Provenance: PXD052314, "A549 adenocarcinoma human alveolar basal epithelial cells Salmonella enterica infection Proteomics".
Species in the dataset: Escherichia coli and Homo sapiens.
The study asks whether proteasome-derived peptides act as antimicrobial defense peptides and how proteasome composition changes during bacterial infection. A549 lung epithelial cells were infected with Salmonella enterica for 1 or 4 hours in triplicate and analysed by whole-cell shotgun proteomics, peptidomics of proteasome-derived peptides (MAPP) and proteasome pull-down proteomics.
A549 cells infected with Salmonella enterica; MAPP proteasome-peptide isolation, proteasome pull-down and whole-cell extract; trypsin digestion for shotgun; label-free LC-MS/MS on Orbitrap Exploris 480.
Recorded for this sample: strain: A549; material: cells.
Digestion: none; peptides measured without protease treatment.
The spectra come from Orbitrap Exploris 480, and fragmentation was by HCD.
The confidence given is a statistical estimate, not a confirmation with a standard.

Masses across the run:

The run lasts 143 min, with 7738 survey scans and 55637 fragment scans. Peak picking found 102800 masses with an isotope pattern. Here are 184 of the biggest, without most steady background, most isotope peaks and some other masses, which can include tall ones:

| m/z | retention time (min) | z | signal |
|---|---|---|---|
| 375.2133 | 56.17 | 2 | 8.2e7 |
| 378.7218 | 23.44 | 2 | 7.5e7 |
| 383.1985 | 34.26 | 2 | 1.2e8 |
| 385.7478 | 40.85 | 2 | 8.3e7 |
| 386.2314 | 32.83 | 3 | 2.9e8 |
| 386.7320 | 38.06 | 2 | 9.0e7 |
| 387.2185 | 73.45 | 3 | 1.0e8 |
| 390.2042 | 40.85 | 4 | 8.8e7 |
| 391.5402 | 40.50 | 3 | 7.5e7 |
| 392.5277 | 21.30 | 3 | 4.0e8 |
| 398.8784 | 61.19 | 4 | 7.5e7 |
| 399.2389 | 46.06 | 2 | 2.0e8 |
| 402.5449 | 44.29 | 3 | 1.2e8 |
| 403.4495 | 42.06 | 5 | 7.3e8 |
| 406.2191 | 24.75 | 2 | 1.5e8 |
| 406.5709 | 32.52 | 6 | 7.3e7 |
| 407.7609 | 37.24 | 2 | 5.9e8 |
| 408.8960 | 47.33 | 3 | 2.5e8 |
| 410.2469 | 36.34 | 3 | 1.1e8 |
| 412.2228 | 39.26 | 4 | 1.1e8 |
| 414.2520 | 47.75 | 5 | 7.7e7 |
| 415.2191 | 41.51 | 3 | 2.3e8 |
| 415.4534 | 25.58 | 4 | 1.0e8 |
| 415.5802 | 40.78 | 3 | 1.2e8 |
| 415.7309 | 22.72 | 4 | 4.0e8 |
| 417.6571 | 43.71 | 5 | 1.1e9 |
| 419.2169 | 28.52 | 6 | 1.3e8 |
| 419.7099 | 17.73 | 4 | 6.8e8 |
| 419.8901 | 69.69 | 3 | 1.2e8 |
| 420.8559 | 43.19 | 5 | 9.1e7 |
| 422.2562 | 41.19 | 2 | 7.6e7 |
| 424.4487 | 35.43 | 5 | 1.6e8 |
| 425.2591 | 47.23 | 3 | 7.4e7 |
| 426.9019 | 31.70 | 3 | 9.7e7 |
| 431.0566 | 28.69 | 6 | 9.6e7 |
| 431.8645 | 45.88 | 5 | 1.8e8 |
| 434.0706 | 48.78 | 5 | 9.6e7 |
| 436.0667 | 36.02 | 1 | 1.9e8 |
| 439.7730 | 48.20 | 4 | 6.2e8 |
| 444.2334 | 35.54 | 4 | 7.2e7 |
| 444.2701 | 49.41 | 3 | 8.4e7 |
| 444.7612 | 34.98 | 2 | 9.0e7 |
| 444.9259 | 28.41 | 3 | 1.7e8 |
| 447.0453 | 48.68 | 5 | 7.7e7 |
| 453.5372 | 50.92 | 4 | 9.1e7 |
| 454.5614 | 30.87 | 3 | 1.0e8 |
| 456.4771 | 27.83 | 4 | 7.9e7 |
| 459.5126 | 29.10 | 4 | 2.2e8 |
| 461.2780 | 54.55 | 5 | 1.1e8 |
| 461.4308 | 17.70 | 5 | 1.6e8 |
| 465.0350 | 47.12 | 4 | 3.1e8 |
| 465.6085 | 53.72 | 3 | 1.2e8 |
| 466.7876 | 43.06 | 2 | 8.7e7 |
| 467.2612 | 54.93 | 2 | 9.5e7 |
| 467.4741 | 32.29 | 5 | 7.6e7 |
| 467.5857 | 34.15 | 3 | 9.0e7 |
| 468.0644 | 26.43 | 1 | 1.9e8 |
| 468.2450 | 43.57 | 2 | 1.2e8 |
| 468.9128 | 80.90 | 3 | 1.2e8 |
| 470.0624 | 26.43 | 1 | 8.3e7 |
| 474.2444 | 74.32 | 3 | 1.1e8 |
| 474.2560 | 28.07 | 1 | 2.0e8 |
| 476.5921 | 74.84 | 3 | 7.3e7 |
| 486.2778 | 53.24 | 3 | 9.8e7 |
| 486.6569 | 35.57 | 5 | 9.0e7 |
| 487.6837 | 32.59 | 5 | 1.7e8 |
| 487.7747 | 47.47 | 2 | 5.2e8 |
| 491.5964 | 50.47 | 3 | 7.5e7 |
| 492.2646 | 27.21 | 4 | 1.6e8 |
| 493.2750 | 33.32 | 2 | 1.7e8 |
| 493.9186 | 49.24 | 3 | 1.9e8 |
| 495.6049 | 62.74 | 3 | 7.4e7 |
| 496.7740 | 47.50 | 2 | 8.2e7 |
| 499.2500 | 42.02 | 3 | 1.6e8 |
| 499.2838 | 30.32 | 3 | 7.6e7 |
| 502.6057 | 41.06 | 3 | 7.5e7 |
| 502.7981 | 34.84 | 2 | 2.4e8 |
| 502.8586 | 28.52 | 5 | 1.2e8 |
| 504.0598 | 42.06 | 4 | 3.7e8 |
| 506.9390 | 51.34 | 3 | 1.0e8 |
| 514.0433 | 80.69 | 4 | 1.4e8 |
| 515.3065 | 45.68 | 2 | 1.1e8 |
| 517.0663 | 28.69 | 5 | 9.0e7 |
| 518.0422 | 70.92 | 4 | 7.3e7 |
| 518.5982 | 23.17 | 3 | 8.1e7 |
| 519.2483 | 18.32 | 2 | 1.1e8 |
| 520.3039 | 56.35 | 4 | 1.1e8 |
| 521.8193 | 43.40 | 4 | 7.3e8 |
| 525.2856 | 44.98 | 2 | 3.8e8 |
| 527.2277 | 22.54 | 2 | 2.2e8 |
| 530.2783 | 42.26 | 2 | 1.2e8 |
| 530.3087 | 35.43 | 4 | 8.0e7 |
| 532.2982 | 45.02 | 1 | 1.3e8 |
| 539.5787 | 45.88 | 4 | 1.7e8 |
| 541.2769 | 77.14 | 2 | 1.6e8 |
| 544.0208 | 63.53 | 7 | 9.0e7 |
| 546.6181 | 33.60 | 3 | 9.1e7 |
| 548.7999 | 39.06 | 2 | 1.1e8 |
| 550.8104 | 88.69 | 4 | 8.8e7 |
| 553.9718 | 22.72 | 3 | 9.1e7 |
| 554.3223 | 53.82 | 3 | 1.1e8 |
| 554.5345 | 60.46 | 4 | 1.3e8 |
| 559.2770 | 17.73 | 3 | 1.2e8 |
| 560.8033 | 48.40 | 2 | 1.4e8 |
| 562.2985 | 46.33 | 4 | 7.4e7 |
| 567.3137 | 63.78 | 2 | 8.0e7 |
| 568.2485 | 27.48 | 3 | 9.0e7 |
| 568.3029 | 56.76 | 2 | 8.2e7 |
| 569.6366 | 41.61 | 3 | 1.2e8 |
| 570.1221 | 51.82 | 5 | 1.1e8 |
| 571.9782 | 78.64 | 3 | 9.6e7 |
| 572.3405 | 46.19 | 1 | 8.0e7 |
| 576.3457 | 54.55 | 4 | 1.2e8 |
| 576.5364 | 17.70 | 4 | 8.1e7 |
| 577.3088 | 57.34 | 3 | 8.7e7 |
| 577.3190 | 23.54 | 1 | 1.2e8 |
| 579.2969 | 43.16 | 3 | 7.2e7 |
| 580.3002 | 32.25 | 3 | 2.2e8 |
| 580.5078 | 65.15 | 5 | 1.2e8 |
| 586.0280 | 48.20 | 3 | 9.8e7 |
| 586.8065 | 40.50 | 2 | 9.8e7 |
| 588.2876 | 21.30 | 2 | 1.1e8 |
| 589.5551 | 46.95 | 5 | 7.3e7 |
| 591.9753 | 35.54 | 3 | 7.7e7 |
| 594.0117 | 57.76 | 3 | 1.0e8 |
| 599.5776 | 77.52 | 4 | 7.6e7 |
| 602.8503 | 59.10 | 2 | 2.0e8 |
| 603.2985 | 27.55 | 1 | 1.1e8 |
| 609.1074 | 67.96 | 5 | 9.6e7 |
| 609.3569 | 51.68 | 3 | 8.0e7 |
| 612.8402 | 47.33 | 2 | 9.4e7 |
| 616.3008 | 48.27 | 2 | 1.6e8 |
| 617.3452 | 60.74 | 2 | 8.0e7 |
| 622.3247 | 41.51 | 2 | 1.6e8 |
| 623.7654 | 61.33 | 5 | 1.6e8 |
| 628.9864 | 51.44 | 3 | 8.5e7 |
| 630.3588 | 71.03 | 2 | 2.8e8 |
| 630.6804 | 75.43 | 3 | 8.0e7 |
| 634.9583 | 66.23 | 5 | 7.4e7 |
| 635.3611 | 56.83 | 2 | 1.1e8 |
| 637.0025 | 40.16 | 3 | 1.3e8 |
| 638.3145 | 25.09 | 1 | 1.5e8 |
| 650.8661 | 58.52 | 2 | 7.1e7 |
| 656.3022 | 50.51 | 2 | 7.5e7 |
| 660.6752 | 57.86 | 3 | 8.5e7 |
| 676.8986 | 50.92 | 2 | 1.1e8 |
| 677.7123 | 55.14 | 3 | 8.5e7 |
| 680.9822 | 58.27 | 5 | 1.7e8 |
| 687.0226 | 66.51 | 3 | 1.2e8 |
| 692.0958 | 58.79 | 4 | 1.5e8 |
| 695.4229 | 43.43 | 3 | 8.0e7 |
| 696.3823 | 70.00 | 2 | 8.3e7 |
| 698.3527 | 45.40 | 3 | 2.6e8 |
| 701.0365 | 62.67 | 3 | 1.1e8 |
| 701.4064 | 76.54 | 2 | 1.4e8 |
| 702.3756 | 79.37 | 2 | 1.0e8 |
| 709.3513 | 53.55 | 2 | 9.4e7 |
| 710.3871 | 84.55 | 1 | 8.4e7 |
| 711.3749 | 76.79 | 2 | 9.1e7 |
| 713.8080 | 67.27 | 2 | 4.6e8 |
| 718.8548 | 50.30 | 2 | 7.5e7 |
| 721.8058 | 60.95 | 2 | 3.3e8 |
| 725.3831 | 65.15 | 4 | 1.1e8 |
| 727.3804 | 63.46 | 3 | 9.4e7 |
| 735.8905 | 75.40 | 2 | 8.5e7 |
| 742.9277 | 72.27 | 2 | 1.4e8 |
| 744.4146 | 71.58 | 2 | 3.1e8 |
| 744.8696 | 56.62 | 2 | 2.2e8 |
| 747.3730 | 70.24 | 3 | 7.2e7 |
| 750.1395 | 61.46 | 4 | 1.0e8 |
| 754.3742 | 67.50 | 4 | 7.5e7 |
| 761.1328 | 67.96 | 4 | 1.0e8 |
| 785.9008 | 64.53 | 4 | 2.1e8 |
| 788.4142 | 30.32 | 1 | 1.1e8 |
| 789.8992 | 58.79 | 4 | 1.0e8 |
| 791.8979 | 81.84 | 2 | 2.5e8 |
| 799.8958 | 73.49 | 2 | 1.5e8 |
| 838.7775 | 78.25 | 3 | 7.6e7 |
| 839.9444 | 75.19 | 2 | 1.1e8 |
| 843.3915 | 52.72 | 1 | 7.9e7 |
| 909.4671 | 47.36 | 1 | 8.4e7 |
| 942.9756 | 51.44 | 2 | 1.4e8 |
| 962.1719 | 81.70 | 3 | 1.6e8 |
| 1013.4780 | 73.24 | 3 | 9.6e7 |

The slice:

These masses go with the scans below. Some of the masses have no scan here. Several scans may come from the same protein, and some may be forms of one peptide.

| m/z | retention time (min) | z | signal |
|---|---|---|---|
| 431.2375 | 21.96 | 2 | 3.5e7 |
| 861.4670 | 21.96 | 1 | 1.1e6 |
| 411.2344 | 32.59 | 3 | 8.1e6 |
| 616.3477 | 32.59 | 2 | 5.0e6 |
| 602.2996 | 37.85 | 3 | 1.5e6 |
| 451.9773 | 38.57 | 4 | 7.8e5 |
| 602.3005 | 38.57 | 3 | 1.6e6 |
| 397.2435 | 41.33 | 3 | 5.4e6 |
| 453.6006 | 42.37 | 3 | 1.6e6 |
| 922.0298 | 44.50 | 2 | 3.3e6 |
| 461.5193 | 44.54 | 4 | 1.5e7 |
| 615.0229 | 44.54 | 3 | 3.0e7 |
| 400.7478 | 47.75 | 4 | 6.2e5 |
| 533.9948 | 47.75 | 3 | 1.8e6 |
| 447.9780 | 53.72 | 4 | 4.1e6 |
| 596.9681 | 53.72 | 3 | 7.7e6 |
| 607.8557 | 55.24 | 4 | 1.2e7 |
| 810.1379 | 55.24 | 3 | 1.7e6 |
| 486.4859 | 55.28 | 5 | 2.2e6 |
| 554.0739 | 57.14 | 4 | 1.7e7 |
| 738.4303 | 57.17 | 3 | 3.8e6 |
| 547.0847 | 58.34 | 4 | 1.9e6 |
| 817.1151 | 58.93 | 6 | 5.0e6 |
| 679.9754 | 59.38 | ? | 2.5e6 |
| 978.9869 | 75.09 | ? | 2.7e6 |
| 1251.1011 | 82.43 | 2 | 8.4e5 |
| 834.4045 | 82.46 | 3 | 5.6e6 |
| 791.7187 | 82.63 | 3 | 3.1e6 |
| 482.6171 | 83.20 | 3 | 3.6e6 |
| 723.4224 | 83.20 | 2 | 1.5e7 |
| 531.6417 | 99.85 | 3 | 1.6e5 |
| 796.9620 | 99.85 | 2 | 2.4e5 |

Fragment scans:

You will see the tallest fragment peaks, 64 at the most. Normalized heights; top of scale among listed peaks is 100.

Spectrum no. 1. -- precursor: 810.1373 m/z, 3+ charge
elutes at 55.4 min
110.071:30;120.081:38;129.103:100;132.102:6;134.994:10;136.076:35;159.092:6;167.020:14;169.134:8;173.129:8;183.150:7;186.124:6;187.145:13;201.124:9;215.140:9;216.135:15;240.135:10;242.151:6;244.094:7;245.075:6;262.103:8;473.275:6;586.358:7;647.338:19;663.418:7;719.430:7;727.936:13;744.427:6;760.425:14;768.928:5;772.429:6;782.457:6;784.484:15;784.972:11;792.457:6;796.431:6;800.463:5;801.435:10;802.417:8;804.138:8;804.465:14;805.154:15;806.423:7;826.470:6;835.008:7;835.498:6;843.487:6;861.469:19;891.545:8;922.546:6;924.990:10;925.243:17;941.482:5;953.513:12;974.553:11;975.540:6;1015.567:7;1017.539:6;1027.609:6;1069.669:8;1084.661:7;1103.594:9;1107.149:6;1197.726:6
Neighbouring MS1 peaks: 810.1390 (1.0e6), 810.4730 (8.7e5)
Matched peaks:
262.103  y2
647.338  y6
760.425  y7
861.469  y8
974.553  y9
1103.594  y10
1107.149  y19++
216.135  b2
473.275  b4
586.358  b5
843.487  b7
1069.669  b9
1197.726  b10
663.418  b11++
727.936  b12++
784.484  b13++
835.008  b14++
891.545  b15++
1027.609  b18++
244.094  y2-H2O
245.075  y2-NH3
826.470  b7-NH3
719.430  b12-NH3++
804.138  precursor-H2O+++
804.465  precursor-NH3+++
Peptide: SKKELKELIQKELTIGSKLQD
Confidence in the match: 99%
Lower-ranked matches: none close

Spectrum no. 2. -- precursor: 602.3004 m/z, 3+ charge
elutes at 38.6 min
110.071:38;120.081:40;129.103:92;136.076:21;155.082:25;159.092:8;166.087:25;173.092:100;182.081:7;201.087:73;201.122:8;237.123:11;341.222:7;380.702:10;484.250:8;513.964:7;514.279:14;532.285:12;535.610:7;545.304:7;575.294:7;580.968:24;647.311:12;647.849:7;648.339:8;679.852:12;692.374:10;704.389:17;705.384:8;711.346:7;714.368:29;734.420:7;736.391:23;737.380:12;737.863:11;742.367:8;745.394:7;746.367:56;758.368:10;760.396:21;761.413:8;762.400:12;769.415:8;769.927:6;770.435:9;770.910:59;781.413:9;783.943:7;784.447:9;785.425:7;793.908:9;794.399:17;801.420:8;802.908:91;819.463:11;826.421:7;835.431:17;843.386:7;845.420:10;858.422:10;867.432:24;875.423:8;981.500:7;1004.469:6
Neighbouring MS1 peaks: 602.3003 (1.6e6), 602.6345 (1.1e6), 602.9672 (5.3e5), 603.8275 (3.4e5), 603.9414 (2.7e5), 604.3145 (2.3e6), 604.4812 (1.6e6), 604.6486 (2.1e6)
Matched peaks:
532.285  y4
647.311  y5
760.396  y6
380.702  y6++
875.423  y7
1004.469  y8
746.367  y12++
802.908  y13++
535.610  y13+++
867.432  y14++
201.087  b2
514.279  y4-H2O
714.368  y12-CH4SO++
770.910  y13-CH4SO++
793.908  y13-H2O++
794.399  y13-NH3++
835.431  y14-CH4SO++
858.422  y14-H2O++
981.500  b9-CH4SO
173.092  a2
580.968  precursor-CH4SO+++
Peptide: AEIARLM(ox)EDLDRNKD
Confidence in the match: 99%
Lower-ranked matches: none close

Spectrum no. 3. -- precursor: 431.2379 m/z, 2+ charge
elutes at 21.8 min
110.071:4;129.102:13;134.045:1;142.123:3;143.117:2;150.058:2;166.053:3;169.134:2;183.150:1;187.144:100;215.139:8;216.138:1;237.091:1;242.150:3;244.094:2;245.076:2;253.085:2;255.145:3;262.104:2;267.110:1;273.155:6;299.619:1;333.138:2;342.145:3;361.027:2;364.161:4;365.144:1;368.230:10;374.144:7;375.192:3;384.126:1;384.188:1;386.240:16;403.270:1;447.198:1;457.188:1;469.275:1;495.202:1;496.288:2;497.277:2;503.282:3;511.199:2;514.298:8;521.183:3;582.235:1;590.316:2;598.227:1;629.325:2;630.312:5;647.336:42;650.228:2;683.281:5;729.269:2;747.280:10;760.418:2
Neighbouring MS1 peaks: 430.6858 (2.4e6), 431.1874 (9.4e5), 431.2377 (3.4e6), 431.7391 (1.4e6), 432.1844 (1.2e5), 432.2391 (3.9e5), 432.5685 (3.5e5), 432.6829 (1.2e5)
Compared with scan 1, this peptide measures about 1566.93 Da lighter. Recurring here: that scan's y2, y6 and y7.
Matched peaks:
134.045  y1
262.104  y2
375.192  y3
503.282  y4
590.316  y5
647.336  y6
760.418  y7
215.139  b2
244.094  y2-H2O
245.076  y2-NH3
629.325  y6-H2O
630.312  y6-NH3
469.275  b5-H2O
187.144  a2
242.150  internal LQ
255.145  internal GSK-H2O
273.155  internal GSK
386.240  internal IGSK
Peptide: TIGSKLQD
Confidence in the match: 99%
Lower-ranked matches: none close

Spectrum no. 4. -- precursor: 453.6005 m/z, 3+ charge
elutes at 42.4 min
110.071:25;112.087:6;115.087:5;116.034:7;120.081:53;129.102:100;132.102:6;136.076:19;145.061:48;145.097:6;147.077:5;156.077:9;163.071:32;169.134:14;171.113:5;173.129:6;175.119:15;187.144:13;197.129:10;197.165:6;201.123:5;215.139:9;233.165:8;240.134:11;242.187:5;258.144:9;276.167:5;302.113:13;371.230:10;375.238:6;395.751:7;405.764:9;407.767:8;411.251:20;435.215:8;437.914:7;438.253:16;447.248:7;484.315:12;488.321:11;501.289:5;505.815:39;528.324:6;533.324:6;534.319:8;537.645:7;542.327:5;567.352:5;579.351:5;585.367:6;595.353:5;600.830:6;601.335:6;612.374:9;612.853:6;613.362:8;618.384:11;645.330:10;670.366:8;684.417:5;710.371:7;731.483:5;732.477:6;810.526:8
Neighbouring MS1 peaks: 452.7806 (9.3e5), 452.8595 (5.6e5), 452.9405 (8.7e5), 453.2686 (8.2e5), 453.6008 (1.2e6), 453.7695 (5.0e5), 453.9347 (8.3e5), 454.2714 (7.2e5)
Matched peaks:
163.071  y2
258.144  b2
371.230  b3
484.315  b4
612.374  b5
542.327  b9++
145.061  y2-H2O
240.134  b2-H2O
595.353  b5-NH3
533.324  b9-H2O++
Peptide: KELIQKELTIGS
Confidence in the match: 99%
Lower-ranked matches: none close

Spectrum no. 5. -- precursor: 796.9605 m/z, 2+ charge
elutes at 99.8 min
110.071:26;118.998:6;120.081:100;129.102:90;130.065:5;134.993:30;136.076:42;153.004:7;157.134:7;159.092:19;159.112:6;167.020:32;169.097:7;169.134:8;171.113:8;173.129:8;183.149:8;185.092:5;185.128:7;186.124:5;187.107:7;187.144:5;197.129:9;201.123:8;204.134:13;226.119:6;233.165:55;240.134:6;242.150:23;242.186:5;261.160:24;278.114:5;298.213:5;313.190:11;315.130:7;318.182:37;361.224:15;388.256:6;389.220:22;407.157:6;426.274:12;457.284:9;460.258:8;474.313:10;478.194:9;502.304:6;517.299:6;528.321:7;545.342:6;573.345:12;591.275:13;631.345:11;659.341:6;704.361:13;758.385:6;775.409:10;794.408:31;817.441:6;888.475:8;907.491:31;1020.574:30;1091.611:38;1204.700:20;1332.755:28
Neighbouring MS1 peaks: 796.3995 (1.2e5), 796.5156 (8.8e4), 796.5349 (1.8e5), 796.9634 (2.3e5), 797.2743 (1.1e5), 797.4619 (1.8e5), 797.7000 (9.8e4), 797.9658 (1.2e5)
Matched peaks:
204.134  y2
388.256  y4
517.299  y5
631.345  y6
794.408  y7
907.491  y8
1020.574  y9
1091.611  y10
1204.700  y11
1332.755  y13
261.160  b2
318.182  b3
389.220  b4
502.304  b5
573.345  b6
186.124  y2-H2O
187.107  y2-NH3
233.165  a2
361.224  a4
545.342  a6
157.134  internal AL-CO
171.113  internal LG
185.128  internal AL
242.150  internal LGA
242.186  internal LK
278.114  internal YN
298.213  internal LAL
313.190  internal GALA
315.130  internal NEA
407.157  internal YNE
478.194  internal YNEA
120.081  immonium F
136.076  immonium Y
Peptide: FLGALALIYNEALKG
Confidence in the match: 90%
Lower-ranked matches: none close

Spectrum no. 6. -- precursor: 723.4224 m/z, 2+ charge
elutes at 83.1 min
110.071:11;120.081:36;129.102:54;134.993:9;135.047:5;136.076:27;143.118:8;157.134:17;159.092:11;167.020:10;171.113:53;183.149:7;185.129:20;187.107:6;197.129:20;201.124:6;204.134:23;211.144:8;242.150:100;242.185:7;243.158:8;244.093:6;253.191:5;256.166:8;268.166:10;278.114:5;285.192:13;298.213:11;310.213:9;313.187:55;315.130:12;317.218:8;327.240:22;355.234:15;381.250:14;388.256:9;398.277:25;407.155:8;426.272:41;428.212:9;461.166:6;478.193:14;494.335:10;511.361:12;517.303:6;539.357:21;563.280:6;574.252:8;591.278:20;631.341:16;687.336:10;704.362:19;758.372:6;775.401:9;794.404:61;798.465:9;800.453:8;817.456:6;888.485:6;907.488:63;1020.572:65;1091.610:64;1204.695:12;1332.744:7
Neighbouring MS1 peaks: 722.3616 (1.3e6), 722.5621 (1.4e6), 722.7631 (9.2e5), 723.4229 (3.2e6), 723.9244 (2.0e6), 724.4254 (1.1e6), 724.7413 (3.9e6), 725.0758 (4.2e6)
Against scan 5, this peptide measures about 147.08 Da lighter. Shared peaks include scan 5's y5, y6, y7, y8, y9, y10, y11 and y13. Moved by the same mass: that scan's b4 to 242.150 (b3 here), b5 to 355.234 (b4 here), b6 to 426.272 (b5 here).
Matched peaks:
204.134  y2
317.218  y3
388.256  y4
517.303  y5
631.341  y6
794.404  y7
907.488  y8
1020.572  y9
1091.610  y10
1204.695  y11
1332.744  y13
171.113  b2
242.150  b3
355.234  b4
426.272  b5
539.357  b6
187.107  y2-NH3
143.118  a2
327.240  a4
398.277  a5
511.361  a6
157.134  internal AL-CO
185.129  internal AL
242.185  internal LK
244.093  internal NE
256.166  internal ALA
278.114  internal YN
298.213  internal LAL
313.187  internal GALA
315.130  internal NEA
407.155  internal YNE
428.212  internal NEAL
478.193  internal YNEA
136.076  immonium Y
Peptide: LGALALIYNEALKG
Confidence in the match: 99%
Lower-ranked matches: none close

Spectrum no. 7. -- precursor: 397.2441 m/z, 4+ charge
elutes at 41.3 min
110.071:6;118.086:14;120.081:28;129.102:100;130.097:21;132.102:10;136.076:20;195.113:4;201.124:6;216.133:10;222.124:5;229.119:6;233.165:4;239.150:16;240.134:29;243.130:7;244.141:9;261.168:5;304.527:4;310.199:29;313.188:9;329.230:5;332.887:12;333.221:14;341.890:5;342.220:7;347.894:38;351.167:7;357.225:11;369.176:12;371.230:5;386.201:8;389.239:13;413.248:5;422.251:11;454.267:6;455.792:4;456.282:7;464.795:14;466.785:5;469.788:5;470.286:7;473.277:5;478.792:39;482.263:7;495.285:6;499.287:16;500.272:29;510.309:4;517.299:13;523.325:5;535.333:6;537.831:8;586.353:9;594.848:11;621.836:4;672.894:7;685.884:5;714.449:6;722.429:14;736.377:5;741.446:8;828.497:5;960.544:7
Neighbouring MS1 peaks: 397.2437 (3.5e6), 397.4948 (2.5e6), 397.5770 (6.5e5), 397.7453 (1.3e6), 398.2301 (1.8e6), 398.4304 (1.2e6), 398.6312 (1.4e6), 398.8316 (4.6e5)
Relative to scan 1, this peptide measures about 842.44 Da lighter. Recurring here: scan 1's b2, b4 and b5.
Matched peaks:
132.102  y1
389.239  y3
517.299  y4
216.133  b2
473.277  b4
586.353  b5
714.449  b6
422.251  b7++
478.792  b8++
535.333  b9++
357.225  b9+++
243.130  y2-H2O
371.230  y3-H2O
499.287  y4-H2O
500.272  y4-NH3
741.446  y12-NH3++
413.248  b7-H2O++
469.788  b8-H2O++
470.286  b8-NH3++
386.201  internal QKE
Peptide: SKKELKELIQKEL
Confidence in the match: 98%
Lower-ranked matches: none close

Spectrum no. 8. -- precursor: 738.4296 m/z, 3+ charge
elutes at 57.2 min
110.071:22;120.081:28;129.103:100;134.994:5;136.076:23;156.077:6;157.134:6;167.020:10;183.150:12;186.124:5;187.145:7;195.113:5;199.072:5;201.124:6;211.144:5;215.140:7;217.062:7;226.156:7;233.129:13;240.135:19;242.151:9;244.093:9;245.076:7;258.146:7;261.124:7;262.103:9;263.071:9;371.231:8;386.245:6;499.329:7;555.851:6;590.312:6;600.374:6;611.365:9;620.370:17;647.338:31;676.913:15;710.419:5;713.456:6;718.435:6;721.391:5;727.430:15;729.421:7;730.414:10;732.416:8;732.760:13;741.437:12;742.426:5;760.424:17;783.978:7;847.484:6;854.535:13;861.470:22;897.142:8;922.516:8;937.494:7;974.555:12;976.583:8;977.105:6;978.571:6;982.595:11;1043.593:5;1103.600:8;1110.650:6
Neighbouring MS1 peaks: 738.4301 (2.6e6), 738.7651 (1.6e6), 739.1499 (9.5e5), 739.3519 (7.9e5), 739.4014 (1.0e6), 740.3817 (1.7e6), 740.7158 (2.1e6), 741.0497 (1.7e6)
Against scan 1, this peptide measures about 215.12 Da lighter. The peaks in common include that scan's y2, y6, y7, y8, y9 and y10. Shifted by that mass, divided by the ion's charge: that scan's b4 to 258.146 (b2 here), b5 to 371.231 (b3 here), b9 to 854.535 (b7 here), b10 to 982.595 (b8 here), b11++ to 555.851 (b9++ here).
Matched peaks:
262.103  y2
590.312  y5
647.338  y6
760.424  y7
861.470  y8
974.555  y9
1103.600  y10
978.571  y17++
258.146  b2
371.231  b3
499.329  b4
854.535  b7
982.595  b8
555.851  b9++
620.370  b10++
676.913  b11++
727.430  b12++
783.978  b13++
976.583  b17++
244.093  y2-H2O
245.076  y2-NH3
240.135  b2-H2O
611.365  b10-H2O++
718.435  b12-H2O++
847.484  b15-NH3++
732.416  precursor-H2O+++
732.760  precursor-NH3+++
187.145  internal LT-CO
215.140  internal LT
242.151  internal IQ
Peptide: KELKELIQKELTIGSKLQD
Confidence in the match: 99%
Lower-ranked matches: none close

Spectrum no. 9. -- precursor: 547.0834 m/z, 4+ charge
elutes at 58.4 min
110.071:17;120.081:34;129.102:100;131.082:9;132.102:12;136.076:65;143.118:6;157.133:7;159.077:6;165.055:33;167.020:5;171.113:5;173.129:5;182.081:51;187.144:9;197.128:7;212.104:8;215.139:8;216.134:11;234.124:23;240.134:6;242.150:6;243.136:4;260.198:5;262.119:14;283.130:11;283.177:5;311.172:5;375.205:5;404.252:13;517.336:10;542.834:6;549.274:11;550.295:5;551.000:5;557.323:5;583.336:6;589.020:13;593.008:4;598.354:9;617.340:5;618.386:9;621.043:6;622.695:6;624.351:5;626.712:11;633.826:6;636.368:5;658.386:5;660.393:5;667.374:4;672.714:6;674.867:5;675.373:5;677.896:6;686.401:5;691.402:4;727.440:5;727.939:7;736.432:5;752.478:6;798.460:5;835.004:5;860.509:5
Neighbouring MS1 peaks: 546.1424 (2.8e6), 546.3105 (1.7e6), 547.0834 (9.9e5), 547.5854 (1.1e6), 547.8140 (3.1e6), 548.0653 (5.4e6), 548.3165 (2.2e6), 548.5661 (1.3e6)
Against scan 1, this peptide measures about 243.09 Da lighter. The peaks in common include scan 1's b2, b12++ and b14++. Moved by the same mass: scan 1's y6 to 404.252 (y4 here), y7 to 517.336 (y5 here), y8 to 618.386 (y6 here), y10 to 860.509 (y8 here).
Matched peaks:
132.102  y1
260.198  y2
404.252  y4
517.336  y5
618.386  y6
860.509  y8
736.432  y13++
216.134  b2
727.939  b12++
835.004  b14++
727.440  y13-H2O++
542.834  precursor-NH3++++
Peptide: SKKELKELIQKELTIGSKL
Confidence in the match: 90%
Lower-ranked matches: none close

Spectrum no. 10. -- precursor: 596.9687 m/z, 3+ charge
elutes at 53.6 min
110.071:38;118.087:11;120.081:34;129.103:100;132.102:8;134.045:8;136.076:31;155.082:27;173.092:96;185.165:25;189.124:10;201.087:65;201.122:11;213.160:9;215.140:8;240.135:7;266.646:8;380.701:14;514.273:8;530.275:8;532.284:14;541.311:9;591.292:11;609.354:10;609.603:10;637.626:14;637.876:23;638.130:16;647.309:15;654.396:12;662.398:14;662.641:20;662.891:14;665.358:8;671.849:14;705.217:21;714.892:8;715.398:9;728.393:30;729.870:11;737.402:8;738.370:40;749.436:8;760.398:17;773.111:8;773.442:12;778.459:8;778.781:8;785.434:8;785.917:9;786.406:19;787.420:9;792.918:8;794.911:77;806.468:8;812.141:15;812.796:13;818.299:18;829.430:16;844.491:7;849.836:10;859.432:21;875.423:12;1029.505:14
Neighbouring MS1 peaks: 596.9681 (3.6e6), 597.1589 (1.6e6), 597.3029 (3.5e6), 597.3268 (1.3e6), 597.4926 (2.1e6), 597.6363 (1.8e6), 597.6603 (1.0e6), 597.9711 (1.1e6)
Relative to scan 2, this peptide measures about 16.00 Da lighter. Shared peaks include scan 2's b2, y4, y5, y6, y6++ and y7. Moved by the same mass, divided by the ion's charge: that scan's y12++ to 738.370, y13++ to 794.911, y13+++ to 530.275, y14++ to 859.432.
Matched peaks:
134.045  y1
532.284  y4
266.646  y4++
647.309  y5
760.398  y6
380.701  y6++
875.423  y7
738.370  y12++
794.911  y13++
530.275  y13+++
859.432  y14++
201.087  b2
541.311  b5
654.396  b6
785.434  b7
1029.505  b9
514.273  y4-H2O
173.092  a2
591.292  precursor-NH3+++
Peptide: AEIARLMEDLDRNKD
Confidence in the match: 99%
Lower-ranked matches: none close

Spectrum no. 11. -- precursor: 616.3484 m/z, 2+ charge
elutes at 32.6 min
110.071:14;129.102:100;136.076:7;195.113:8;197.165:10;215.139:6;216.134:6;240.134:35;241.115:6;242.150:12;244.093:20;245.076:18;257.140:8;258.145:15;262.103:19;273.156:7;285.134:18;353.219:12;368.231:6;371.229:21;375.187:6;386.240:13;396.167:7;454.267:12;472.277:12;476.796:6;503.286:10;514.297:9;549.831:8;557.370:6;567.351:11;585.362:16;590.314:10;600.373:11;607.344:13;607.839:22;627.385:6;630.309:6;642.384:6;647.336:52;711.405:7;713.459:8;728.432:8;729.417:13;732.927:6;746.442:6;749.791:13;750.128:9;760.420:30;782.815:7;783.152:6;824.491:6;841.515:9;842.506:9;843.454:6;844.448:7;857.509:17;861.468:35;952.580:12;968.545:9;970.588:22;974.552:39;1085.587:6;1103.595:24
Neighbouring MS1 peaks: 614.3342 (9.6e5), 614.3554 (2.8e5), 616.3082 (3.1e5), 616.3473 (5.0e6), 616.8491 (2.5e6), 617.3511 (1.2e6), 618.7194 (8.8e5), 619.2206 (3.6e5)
Relative to scan 3, this peptide measures about 370.22 Da heavier. Shared peaks include that scan's y2, y3, y4, y5, y6 and y7. Moved by the same mass: scan 3's b2 to 585.362 (b5 here).
Matched peaks:
262.103  y2
375.187  y3
503.286  y4
590.314  y5
647.336  y6
760.420  y7
861.468  y8
974.552  y9
1103.595  y10
258.145  b2
371.229  b3
472.277  b4
585.362  b5
642.384  b6
729.417  b7
857.509  b8
970.588  b9
549.831  b10++
244.093  y2-H2O
245.076  y2-NH3
630.309  y6-NH3
843.454  y8-H2O
844.448  y8-NH3
1085.587  y10-H2O
240.134  b2-H2O
353.219  b3-H2O
454.267  b4-H2O
567.351  b5-H2O
711.405  b7-H2O
952.580  b9-H2O
476.796  b9-H2O++
607.344  precursor-H2O++
607.839  precursor-NH3++
215.139  internal LT
216.134  internal SK
242.150  internal LQ
273.156  internal GSK
386.240  internal IGSK
Peptide: KELTIGSKLQD
Confidence in the match: 99%
Lower-ranked matches: none close

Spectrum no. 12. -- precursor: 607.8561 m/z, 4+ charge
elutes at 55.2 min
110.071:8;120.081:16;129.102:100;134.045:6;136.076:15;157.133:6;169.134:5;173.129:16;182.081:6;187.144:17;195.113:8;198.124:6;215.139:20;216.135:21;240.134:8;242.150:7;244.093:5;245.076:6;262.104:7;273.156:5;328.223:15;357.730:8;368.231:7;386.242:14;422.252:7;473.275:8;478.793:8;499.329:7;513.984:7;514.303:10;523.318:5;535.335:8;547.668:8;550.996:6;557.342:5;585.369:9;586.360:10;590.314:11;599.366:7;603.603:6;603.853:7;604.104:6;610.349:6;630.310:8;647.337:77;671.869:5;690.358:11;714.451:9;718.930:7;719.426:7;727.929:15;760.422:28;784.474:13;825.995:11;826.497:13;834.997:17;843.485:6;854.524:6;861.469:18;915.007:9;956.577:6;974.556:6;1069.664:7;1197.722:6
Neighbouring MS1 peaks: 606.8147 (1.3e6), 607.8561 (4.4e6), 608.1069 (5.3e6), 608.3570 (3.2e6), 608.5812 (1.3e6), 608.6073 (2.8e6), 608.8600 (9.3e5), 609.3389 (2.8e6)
Same neutral mass as scan 1, at another charge and at about the same time. Shared peaks include scan 1's b12++, b13++, b14++, y2, y6, y7, y8 and y9.
Matched peaks:
134.045  y1
262.104  y2
590.314  y5
647.337  y6
760.422  y7
861.469  y8
974.556  y9
216.135  b2
473.275  b4
586.360  b5
714.451  b6
357.730  b6++
843.485  b7
422.252  b7++
956.577  b8
478.793  b8++
1069.664  b9
535.335  b9++
1197.722  b10
599.366  b10++
727.929  b12++
784.474  b13++
523.318  b13+++
834.997  b14++
244.093  y2-H2O
245.076  y2-NH3
630.310  y6-NH3
671.869  y12-NH3++
198.124  b2-H2O
718.930  b12-H2O++
719.426  b12-NH3++
825.995  b14-H2O++
826.497  b14-NH3++
603.603  precursor-NH3++++
187.144  internal LT-CO
215.139  internal LT
242.150  internal IQ
273.156  internal GSK
328.223  internal LTI
368.231  internal KKE-H2O
386.242  internal KKE
603.853  precursor-NH3++++ isotope
604.104  precursor-NH3++++ 2nd isotope
Peptide: SKKELKELIQKELTIGSKLQD
Confidence in the match: 99%
Lower-ranked matches: none close

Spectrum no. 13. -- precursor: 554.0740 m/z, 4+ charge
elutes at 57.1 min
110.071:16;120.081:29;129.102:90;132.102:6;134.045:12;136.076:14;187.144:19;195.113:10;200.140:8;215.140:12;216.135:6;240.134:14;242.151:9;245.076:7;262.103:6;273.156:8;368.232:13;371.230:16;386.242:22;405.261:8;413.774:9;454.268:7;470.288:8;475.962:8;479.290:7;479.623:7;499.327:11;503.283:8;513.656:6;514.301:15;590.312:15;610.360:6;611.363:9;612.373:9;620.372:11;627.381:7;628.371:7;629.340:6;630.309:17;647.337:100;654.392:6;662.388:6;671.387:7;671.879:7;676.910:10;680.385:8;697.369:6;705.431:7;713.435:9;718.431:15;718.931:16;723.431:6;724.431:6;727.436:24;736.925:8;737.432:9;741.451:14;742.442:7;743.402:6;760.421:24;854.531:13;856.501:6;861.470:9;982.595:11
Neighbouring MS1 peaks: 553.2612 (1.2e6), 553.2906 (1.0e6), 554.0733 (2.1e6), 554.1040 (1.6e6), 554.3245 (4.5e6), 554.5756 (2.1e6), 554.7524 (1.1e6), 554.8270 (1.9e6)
Same neutral mass as scan 8, in a different charge state and at about the same time. Recurring here: scan 8's b10++, b11++, b12++, y2, y5, y6, y7 and y8.
Matched peaks:
134.045  y1
262.103  y2
503.283  y4
590.312  y5
647.337  y6
760.421  y7
861.470  y8
680.385  y12++
736.925  y13++
371.230  b3
499.327  b4
628.371  b5
741.451  b6
854.531  b7
982.595  b8
620.372  b10++
676.910  b11++
727.436  b12++
245.076  y2-NH3
630.309  y6-NH3
743.402  y7-NH3
240.134  b2-H2O
610.360  b5-H2O
723.431  b6-H2O
724.431  b6-NH3
611.363  b10-H2O++
718.431  b12-H2O++
718.931  b12-NH3++
187.144  internal LT-CO
215.140  internal LT
216.135  internal SK
242.151  internal IQ
273.156  internal GSK
386.242  internal IGSK
737.432  y13++ isotope
Peptide: KELKELIQKELTIGSKLQD
Confidence in the match: 99%
Lower-ranked matches: none close

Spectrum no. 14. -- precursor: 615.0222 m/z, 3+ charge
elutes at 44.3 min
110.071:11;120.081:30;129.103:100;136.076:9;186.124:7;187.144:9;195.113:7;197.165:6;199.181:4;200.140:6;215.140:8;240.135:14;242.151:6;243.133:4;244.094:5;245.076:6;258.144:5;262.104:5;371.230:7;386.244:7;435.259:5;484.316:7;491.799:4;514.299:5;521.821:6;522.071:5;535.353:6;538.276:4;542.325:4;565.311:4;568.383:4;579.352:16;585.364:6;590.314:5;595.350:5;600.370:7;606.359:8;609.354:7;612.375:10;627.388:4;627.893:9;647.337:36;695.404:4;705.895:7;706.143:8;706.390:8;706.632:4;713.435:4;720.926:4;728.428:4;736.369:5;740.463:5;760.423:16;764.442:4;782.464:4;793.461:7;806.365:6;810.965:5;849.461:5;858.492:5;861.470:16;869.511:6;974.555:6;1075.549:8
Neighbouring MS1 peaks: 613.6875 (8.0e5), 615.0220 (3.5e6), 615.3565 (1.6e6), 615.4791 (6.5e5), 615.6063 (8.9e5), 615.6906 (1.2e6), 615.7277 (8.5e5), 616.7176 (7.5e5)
Against scan 13, the neutral mass is about 370.22 Da lighter. The peaks in common include scan 13's b3, y2, y5, y6, y7 and y8. Shifted by that mass, divided by the ion's charge: that scan's b5 to 258.144 (b2 here), b7 to 484.316 (b4 here), b8 to 612.375 (b5 here), b10++ to 435.259 (b7++ here), b11++ to 491.799 (b8++ here).
Matched peaks:
262.104  y2
590.314  y5
647.337  y6
760.423  y7
861.470  y8
974.555  y9
793.461  y14++
258.144  b2
371.230  b3
484.316  b4
612.375  b5
740.463  b6
869.511  b7
435.259  b7++
491.799  b8++
542.325  b9++
244.094  y2-H2O
245.076  y2-NH3
849.461  y15-NH3++
240.135  b2-H2O
595.350  b5-NH3
609.354  precursor-NH3+++
Peptide: KELIQKELTIGSKLQD
Confidence in the match: 99%
Lower-ranked matches: none close

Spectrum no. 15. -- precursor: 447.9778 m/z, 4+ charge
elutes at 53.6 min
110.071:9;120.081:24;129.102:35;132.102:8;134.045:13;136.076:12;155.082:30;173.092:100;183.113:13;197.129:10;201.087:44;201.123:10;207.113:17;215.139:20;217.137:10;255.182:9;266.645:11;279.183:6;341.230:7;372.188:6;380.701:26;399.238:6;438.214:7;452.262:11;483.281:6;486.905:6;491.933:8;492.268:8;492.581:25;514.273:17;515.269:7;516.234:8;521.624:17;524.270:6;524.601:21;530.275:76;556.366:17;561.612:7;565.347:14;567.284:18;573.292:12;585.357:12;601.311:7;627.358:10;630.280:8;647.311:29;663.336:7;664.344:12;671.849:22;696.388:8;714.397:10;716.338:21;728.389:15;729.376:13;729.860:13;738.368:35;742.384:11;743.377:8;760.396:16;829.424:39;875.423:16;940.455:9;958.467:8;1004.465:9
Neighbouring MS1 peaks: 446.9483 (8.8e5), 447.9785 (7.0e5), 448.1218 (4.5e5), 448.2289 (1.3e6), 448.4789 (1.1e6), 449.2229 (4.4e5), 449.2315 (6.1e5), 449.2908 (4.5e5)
Same neutral mass as scan 10, in a different charge state and at about the same time. Recurring here: scan 10's y1, y4++, y5, y6, y6++, y7, y12++ and y13+++.
Matched peaks:
134.045  y1
266.645  y4++
647.311  y5
760.396  y6
380.701  y6++
875.423  y7
438.214  y7++
1004.465  y8
738.368  y12++
492.581  y12+++
530.275  y13+++
573.292  y14+++
201.087  b2
514.273  y4-H2O
630.280  y5-NH3
742.384  y6-H2O
372.188  y6-NH3++
729.860  y12-NH3++
173.092  a2
341.230  internal IAR
Peptide: AEIARLMEDLDRNKD
Confidence in the match: 99%
Lower-ranked matches: none close

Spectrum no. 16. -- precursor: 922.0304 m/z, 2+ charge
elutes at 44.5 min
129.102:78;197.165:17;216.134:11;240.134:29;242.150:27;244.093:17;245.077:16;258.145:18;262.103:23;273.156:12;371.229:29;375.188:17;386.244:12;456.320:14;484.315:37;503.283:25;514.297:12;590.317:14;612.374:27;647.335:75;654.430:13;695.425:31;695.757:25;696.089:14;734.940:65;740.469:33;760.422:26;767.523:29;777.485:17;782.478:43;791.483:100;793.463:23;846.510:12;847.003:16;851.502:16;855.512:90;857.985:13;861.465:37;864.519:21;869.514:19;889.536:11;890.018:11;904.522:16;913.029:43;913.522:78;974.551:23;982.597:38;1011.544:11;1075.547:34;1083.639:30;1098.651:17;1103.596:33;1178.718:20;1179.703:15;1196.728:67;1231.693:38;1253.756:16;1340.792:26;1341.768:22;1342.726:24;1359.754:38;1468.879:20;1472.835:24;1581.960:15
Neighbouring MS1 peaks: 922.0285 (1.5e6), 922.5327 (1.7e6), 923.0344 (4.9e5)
The same neutral mass as scan 14, at another charge and at about the same time. The peaks in common include scan 14's b7, y2, y5, y6, y7, y8, y9 and y14++.
Matched peaks:
262.103  y2
375.188  y3
503.283  y4
590.317  y5
647.335  y6
760.422  y7
861.465  y8
974.551  y9
1103.596  y10
1231.693  y11
1359.754  y12
1472.835  y13
793.463  y14++
857.985  y15++
258.145  b2
371.229  b3
484.315  b4
612.374  b5
740.469  b6
869.514  b7
982.597  b8
1083.639  b9
1196.728  b10
1253.756  b11
1340.792  b12
1468.879  b13
734.940  b13++
1581.960  b14
791.483  b14++
855.512  b15++
244.093  y2-H2O
245.077  y2-NH3
1342.726  y12-NH3
240.134  b2-H2O
851.502  b7-H2O
1178.718  b10-H2O
1179.703  b10-NH3
782.478  b14-H2O++
846.510  b15-H2O++
847.003  b15-NH3++
456.320  a4
913.029  precursor-H2O++
913.522  precursor-NH3++
216.134  internal SK
242.150  internal IQ
273.156  internal GSK
386.244  internal IGSK
Peptide: KELIQKELTIGSKLQD
Confidence in the match: 99%
Lower-ranked matches: none close

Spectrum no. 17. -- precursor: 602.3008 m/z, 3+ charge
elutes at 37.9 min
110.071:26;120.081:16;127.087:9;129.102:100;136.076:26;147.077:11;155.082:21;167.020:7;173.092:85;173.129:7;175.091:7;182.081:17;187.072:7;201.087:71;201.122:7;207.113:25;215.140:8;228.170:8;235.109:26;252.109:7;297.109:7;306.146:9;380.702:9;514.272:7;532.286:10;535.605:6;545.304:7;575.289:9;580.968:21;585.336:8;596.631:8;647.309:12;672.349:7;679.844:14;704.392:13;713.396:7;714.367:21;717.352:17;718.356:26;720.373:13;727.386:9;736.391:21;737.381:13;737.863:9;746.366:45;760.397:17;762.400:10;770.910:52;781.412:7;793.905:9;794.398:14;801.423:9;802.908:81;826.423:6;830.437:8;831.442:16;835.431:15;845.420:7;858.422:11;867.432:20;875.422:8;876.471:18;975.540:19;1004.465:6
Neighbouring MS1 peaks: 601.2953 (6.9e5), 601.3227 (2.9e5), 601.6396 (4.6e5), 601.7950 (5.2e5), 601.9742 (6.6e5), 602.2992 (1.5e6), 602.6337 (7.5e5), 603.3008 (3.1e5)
Same precursor as scan 2. Shared peaks include that scan's y6, y6++, y7, y8, y12++, y13++, y13+++ and y14++.
Matched peaks:
532.286  y4
647.309  y5
760.397  y6
380.702  y6++
875.422  y7
1004.465  y8
746.366  y12++
802.908  y13++
535.605  y13+++
867.432  y14++
201.087  b2
801.423  b7
514.272  y4-H2O
714.367  y12-CH4SO++
770.910  y13-CH4SO++
793.905  y13-H2O++
794.398  y13-NH3++
835.431  y14-CH4SO++
858.422  y14-H2O++
173.092  a2
580.968  precursor-CH4SO+++
596.631  precursor-NH3+++
Peptide: AEIARLM(ox)EDLDRNKD
Confidence in the match: 99%
Lower-ranked matches: none close

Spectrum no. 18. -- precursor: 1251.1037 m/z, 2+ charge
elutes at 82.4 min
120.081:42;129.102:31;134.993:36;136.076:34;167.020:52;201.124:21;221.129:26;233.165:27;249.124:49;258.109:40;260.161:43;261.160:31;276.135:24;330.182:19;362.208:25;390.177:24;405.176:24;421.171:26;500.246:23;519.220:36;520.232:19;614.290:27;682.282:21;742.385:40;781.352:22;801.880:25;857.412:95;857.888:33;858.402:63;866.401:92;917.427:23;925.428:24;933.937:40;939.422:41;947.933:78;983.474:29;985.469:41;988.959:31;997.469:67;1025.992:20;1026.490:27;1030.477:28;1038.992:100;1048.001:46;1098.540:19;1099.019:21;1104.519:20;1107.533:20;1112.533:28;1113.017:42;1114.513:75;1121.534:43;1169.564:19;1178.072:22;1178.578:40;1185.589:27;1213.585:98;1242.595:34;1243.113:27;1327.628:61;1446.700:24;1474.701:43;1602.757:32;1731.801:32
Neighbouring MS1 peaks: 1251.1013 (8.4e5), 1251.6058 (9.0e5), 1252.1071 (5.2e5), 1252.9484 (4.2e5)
Matched peaks:
260.161  y3
500.246  b4
614.290  b5
742.385  b6
857.412  b7
985.469  b8
1114.513  b9
1213.585  b10
1327.628  b11
1474.701  b12
1602.757  b13
801.880  b13++
1731.801  b14
866.401  b14++
947.933  b15++
997.469  b16++
1048.001  b17++
1121.534  b18++
1178.072  b19++
857.888  b14-NH3++
939.422  b15-NH3++
988.959  b16-NH3++
1038.992  b17-H2O++
1113.017  b18-NH3++
1169.564  b19-NH3++
201.124  a2
1185.589  a10
1446.700  a12
1242.595  precursor-NH3++
221.129  internal TF-CO
233.165  internal FL-CO
249.124  internal TF
258.109  internal QE
261.160  internal FL
276.135  internal FQ
362.208  internal TFL
390.177  internal NFQ
405.176  internal FQE
421.171  internal QEY
519.220  internal NFQE
120.081  immonium F
136.076  immonium Y
1178.578  b19++ isotope
Peptide: DLDRNKDQEVNFQEYVTFLGA
Confidence in the match: 99%
Lower-ranked matches: none close

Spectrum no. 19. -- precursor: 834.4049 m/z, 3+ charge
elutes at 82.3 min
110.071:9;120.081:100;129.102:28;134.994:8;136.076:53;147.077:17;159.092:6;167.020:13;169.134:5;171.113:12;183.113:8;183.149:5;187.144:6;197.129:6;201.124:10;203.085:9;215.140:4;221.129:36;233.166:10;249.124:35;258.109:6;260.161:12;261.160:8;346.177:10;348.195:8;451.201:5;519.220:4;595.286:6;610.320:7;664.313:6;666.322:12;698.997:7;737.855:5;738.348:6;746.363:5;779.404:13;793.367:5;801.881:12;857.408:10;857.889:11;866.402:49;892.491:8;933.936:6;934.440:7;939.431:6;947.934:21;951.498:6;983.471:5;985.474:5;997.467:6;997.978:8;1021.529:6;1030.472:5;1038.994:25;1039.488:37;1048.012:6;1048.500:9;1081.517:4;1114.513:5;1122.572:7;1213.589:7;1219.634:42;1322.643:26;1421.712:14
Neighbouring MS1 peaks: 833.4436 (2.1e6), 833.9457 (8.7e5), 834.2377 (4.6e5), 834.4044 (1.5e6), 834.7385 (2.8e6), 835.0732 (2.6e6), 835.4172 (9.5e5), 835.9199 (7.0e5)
Same neutral mass as scan 18, in a different charge state and at about the same time. The peaks in common include that scan's b8, b9, b10, b13++, b14++, b15++, b16++ and y3.
Matched peaks:
147.077  y2
260.161  y3
857.408  b7
985.474  b8
1114.513  b9
1213.589  b10
664.313  b11++
737.855  b12++
801.881  b13++
866.402  b14++
947.934  b15++
997.467  b16++
793.367  b13-NH3++
857.889  b14-NH3++
1038.994  b17-H2O++
201.124  a2
171.113  internal LG
221.129  internal TF-CO
233.166  internal FL-CO
249.124  internal TF
258.109  internal QE
261.160  internal FL
348.195  internal VTF
519.220  internal NFQE
120.081  immonium F
136.076  immonium Y
1039.488  b17-H2O++ isotope
Peptide: DLDRNKDQEVNFQEYVTFLGA
Confidence in the match: 99%
Lower-ranked matches: none close

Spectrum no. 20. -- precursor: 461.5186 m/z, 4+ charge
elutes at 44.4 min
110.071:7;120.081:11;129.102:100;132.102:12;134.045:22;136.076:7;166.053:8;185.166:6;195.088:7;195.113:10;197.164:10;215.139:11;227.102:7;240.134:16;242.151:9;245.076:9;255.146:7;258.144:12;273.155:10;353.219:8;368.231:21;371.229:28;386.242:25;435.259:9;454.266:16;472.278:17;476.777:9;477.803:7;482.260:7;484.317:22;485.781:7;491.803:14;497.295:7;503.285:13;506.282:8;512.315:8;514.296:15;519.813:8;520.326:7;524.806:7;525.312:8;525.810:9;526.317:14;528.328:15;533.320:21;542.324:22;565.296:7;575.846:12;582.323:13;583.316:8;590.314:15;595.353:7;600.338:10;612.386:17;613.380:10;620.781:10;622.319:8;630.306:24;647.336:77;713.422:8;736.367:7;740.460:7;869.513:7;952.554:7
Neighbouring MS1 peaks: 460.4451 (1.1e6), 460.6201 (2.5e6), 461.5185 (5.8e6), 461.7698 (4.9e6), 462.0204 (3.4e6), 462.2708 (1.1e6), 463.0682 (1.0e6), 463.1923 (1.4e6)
Same neutral mass as scan 14, in a different charge state and at about the same time. Shared peaks include that scan's b4, b6, b7, b7++, b8++, b9++, y5 and y6.
Matched peaks:
134.045  y1
503.285  y4
590.314  y5
647.336  y6
258.144  b2
371.229  b3
484.317  b4
740.460  b6
869.513  b7
435.259  b7++
491.803  b8++
542.324  b9++
245.076  y2-NH3
630.306  y6-NH3
240.134  b2-H2O
353.219  b3-H2O
595.353  b5-NH3
533.320  b9-H2O++
255.146  internal GSK-H2O
273.155  internal GSK
386.242  internal IGSK
472.278  internal KELT
Peptide: KELIQKELTIGSKLQD
Confidence in the match: 99%
Lower-ranked matches: none close

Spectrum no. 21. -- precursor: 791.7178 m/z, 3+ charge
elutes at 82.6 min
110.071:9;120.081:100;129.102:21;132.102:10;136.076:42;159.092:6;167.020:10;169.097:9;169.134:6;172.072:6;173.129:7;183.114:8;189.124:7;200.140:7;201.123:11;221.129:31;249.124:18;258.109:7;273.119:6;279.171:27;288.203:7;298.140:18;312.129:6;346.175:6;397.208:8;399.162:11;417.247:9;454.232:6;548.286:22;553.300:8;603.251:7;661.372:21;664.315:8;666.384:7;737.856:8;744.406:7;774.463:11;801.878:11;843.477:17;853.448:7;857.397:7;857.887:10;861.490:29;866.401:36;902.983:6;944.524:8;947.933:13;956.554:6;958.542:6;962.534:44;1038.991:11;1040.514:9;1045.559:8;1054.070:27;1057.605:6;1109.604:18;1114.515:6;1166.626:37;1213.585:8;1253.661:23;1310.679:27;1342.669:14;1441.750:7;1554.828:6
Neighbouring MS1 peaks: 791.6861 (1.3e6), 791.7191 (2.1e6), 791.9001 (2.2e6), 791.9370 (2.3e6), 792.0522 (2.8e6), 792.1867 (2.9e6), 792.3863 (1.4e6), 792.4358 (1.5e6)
Against scan 18, the neutral mass is about 128.06 Da lighter. Shared peaks include that scan's b9, b10, b13++, b14++ and b15++. Moved by the same mass: scan 18's y3 to 132.102 (y1 here).
Matched peaks:
132.102  y1
279.171  y2
1114.515  b9
1213.585  b10
664.315  b11++
737.856  b12++
801.878  b13++
866.401  b14++
947.933  b15++
857.887  b14-NH3++
1038.991  b17-H2O++
201.123  a2
120.081  immonium F
136.076  immonium Y
Peptide: DLDRNKDQEVNFQEYVTFL
Confidence in the match: 99%
Lower-ranked matches: none close
Further peaks fit a co-eluting peptide: GGGTGSGFTSLLMERL (2+), giving b3 172.072, b4 273.119, y2 288.203, y3 417.247, y4 548.286, y5 661.372, y7 861.490, y8 962.534, y9 1109.604, y10 1166.626, y11 1253.661, y12 1310.679

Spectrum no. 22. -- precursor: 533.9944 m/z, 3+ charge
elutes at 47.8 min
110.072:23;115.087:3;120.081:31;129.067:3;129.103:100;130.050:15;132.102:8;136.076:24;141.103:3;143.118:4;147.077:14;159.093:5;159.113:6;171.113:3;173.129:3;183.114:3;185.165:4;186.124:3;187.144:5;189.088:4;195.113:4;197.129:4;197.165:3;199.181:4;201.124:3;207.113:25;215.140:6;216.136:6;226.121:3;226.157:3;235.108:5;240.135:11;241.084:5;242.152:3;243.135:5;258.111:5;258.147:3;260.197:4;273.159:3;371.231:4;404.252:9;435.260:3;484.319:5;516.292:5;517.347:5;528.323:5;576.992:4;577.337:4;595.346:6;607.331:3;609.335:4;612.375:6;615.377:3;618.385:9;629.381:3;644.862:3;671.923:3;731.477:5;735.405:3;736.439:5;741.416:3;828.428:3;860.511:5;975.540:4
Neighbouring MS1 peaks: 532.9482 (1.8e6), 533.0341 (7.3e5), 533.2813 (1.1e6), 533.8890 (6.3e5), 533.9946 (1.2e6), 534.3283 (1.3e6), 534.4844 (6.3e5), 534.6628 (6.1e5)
Relative to scan 4, the neutral mass is about 241.18 Da heavier. Recurring here: scan 4's b2, b3, b4 and b5. Shifted by that mass: that scan's y2 to 404.252 (y4 here).
Matched peaks:
132.102  y1
260.197  y2
404.252  y4
618.385  y6
731.477  y7
860.511  y8
615.377  y11++
671.923  y12++
736.439  y13++
258.147  b2
371.231  b3
484.319  b4
612.375  b5
435.260  b7++
240.135  b2-H2O
595.346  b5-NH3
528.323  precursor-NH3+++
Peptide: KELIQKELTIGSKL
Confidence in the match: 99%
Lower-ranked matches: none close

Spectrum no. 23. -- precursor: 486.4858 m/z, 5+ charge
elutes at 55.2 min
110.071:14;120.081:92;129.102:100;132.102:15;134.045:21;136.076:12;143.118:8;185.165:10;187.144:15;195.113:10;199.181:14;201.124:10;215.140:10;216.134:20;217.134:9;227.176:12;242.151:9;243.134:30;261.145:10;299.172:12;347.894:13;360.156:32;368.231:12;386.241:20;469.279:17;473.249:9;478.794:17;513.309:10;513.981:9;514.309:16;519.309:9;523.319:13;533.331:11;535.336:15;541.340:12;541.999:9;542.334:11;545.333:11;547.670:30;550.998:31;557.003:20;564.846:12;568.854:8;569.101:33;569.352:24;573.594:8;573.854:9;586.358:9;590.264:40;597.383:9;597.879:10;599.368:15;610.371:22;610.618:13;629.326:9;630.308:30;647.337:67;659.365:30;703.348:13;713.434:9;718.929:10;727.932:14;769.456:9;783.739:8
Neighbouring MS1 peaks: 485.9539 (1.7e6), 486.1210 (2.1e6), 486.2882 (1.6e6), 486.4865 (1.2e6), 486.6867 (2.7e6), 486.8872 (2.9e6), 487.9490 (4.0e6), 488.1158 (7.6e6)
The same neutral mass as scan 1, at another charge and at about the same time. Shared peaks include scan 1's b2, b5, b12++ and y6.
Matched peaks:
134.045  y1
647.337  y6
216.134  b2
586.358  b5
478.794  b8++
535.336  b9++
599.368  b10++
727.932  b12++
523.319  b13+++
557.003  b14+++
629.326  y6-H2O
630.308  y6-NH3
718.929  b12-H2O++
368.231  internal KKE-H2O
386.241  internal KKE
Peptide: SKKELKELIQKELTIGSKLQD
Confidence in the match: 99%
Lower-ranked matches: none close

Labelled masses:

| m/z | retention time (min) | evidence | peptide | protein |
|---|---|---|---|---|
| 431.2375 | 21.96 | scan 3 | TIGSKLQD | S100A6 |
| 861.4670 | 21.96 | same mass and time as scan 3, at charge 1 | TIGSKLQD | S100A6 |
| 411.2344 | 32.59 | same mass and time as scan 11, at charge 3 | KELTIGSKLQD | S100A6 |
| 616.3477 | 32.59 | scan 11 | KELTIGSKLQD | S100A6 |
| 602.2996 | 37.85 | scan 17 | AEIARLM(ox)EDLDRNKD | S100A6 |
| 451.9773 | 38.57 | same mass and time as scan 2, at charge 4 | AEIARLM(ox)EDLDRNKD | S100A6 |
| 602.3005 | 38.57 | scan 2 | AEIARLM(ox)EDLDRNKD | S100A6 |
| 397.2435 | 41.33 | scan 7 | SKKELKELIQKEL | S100A6 |
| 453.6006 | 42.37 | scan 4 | KELIQKELTIGS | S100A6 |
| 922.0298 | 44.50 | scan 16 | KELIQKELTIGSKLQD | S100A6 |
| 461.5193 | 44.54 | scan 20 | KELIQKELTIGSKLQD | S100A6 |
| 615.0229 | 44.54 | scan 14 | KELIQKELTIGSKLQD | S100A6 |
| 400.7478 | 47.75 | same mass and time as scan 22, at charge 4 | KELIQKELTIGSKL | S100A6 |
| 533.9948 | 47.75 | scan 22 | KELIQKELTIGSKL | S100A6 |
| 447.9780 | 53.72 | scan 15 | AEIARLMEDLDRNKD | S100A6 |
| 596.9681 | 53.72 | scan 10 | AEIARLMEDLDRNKD | S100A6 |
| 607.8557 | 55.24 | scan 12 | SKKELKELIQKELTIGSKLQD | S100A6 |
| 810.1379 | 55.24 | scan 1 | SKKELKELIQKELTIGSKLQD | S100A6 |
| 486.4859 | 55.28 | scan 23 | SKKELKELIQKELTIGSKLQD | S100A6 |
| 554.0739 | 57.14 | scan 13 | KELKELIQKELTIGSKLQD | S100A6 |
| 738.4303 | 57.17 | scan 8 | KELKELIQKELTIGSKLQD | S100A6 |
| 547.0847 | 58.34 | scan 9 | SKKELKELIQKELTIGSKL | S100A6 |
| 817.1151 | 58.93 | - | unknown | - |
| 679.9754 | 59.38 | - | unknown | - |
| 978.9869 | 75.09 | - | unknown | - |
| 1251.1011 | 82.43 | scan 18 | DLDRNKDQEVNFQEYVTFLGA | S100A6 |
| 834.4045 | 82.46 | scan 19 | DLDRNKDQEVNFQEYVTFLGA | S100A6 |
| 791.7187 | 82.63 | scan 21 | DLDRNKDQEVNFQEYVTFL | S100A6 |
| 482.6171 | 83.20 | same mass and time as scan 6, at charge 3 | LGALALIYNEALKG | S100A6 |
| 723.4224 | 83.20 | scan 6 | LGALALIYNEALKG | S100A6 |
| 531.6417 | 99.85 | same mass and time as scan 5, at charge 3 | FLGALALIYNEALKG | S100A6 |
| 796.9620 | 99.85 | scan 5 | FLGALALIYNEALKG | S100A6 |

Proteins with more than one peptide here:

- Scans 1, 2, 3, 4, 5, 6, 7, 8, 9, 10, 11, 12, 13, 14, 15, 16, 17, 18, 19, 20, 21, 22 and 23: 14 peptides of Protein S100-A6 (S100A6, P06703). These scans cover residues 30-90 of its 90 residues.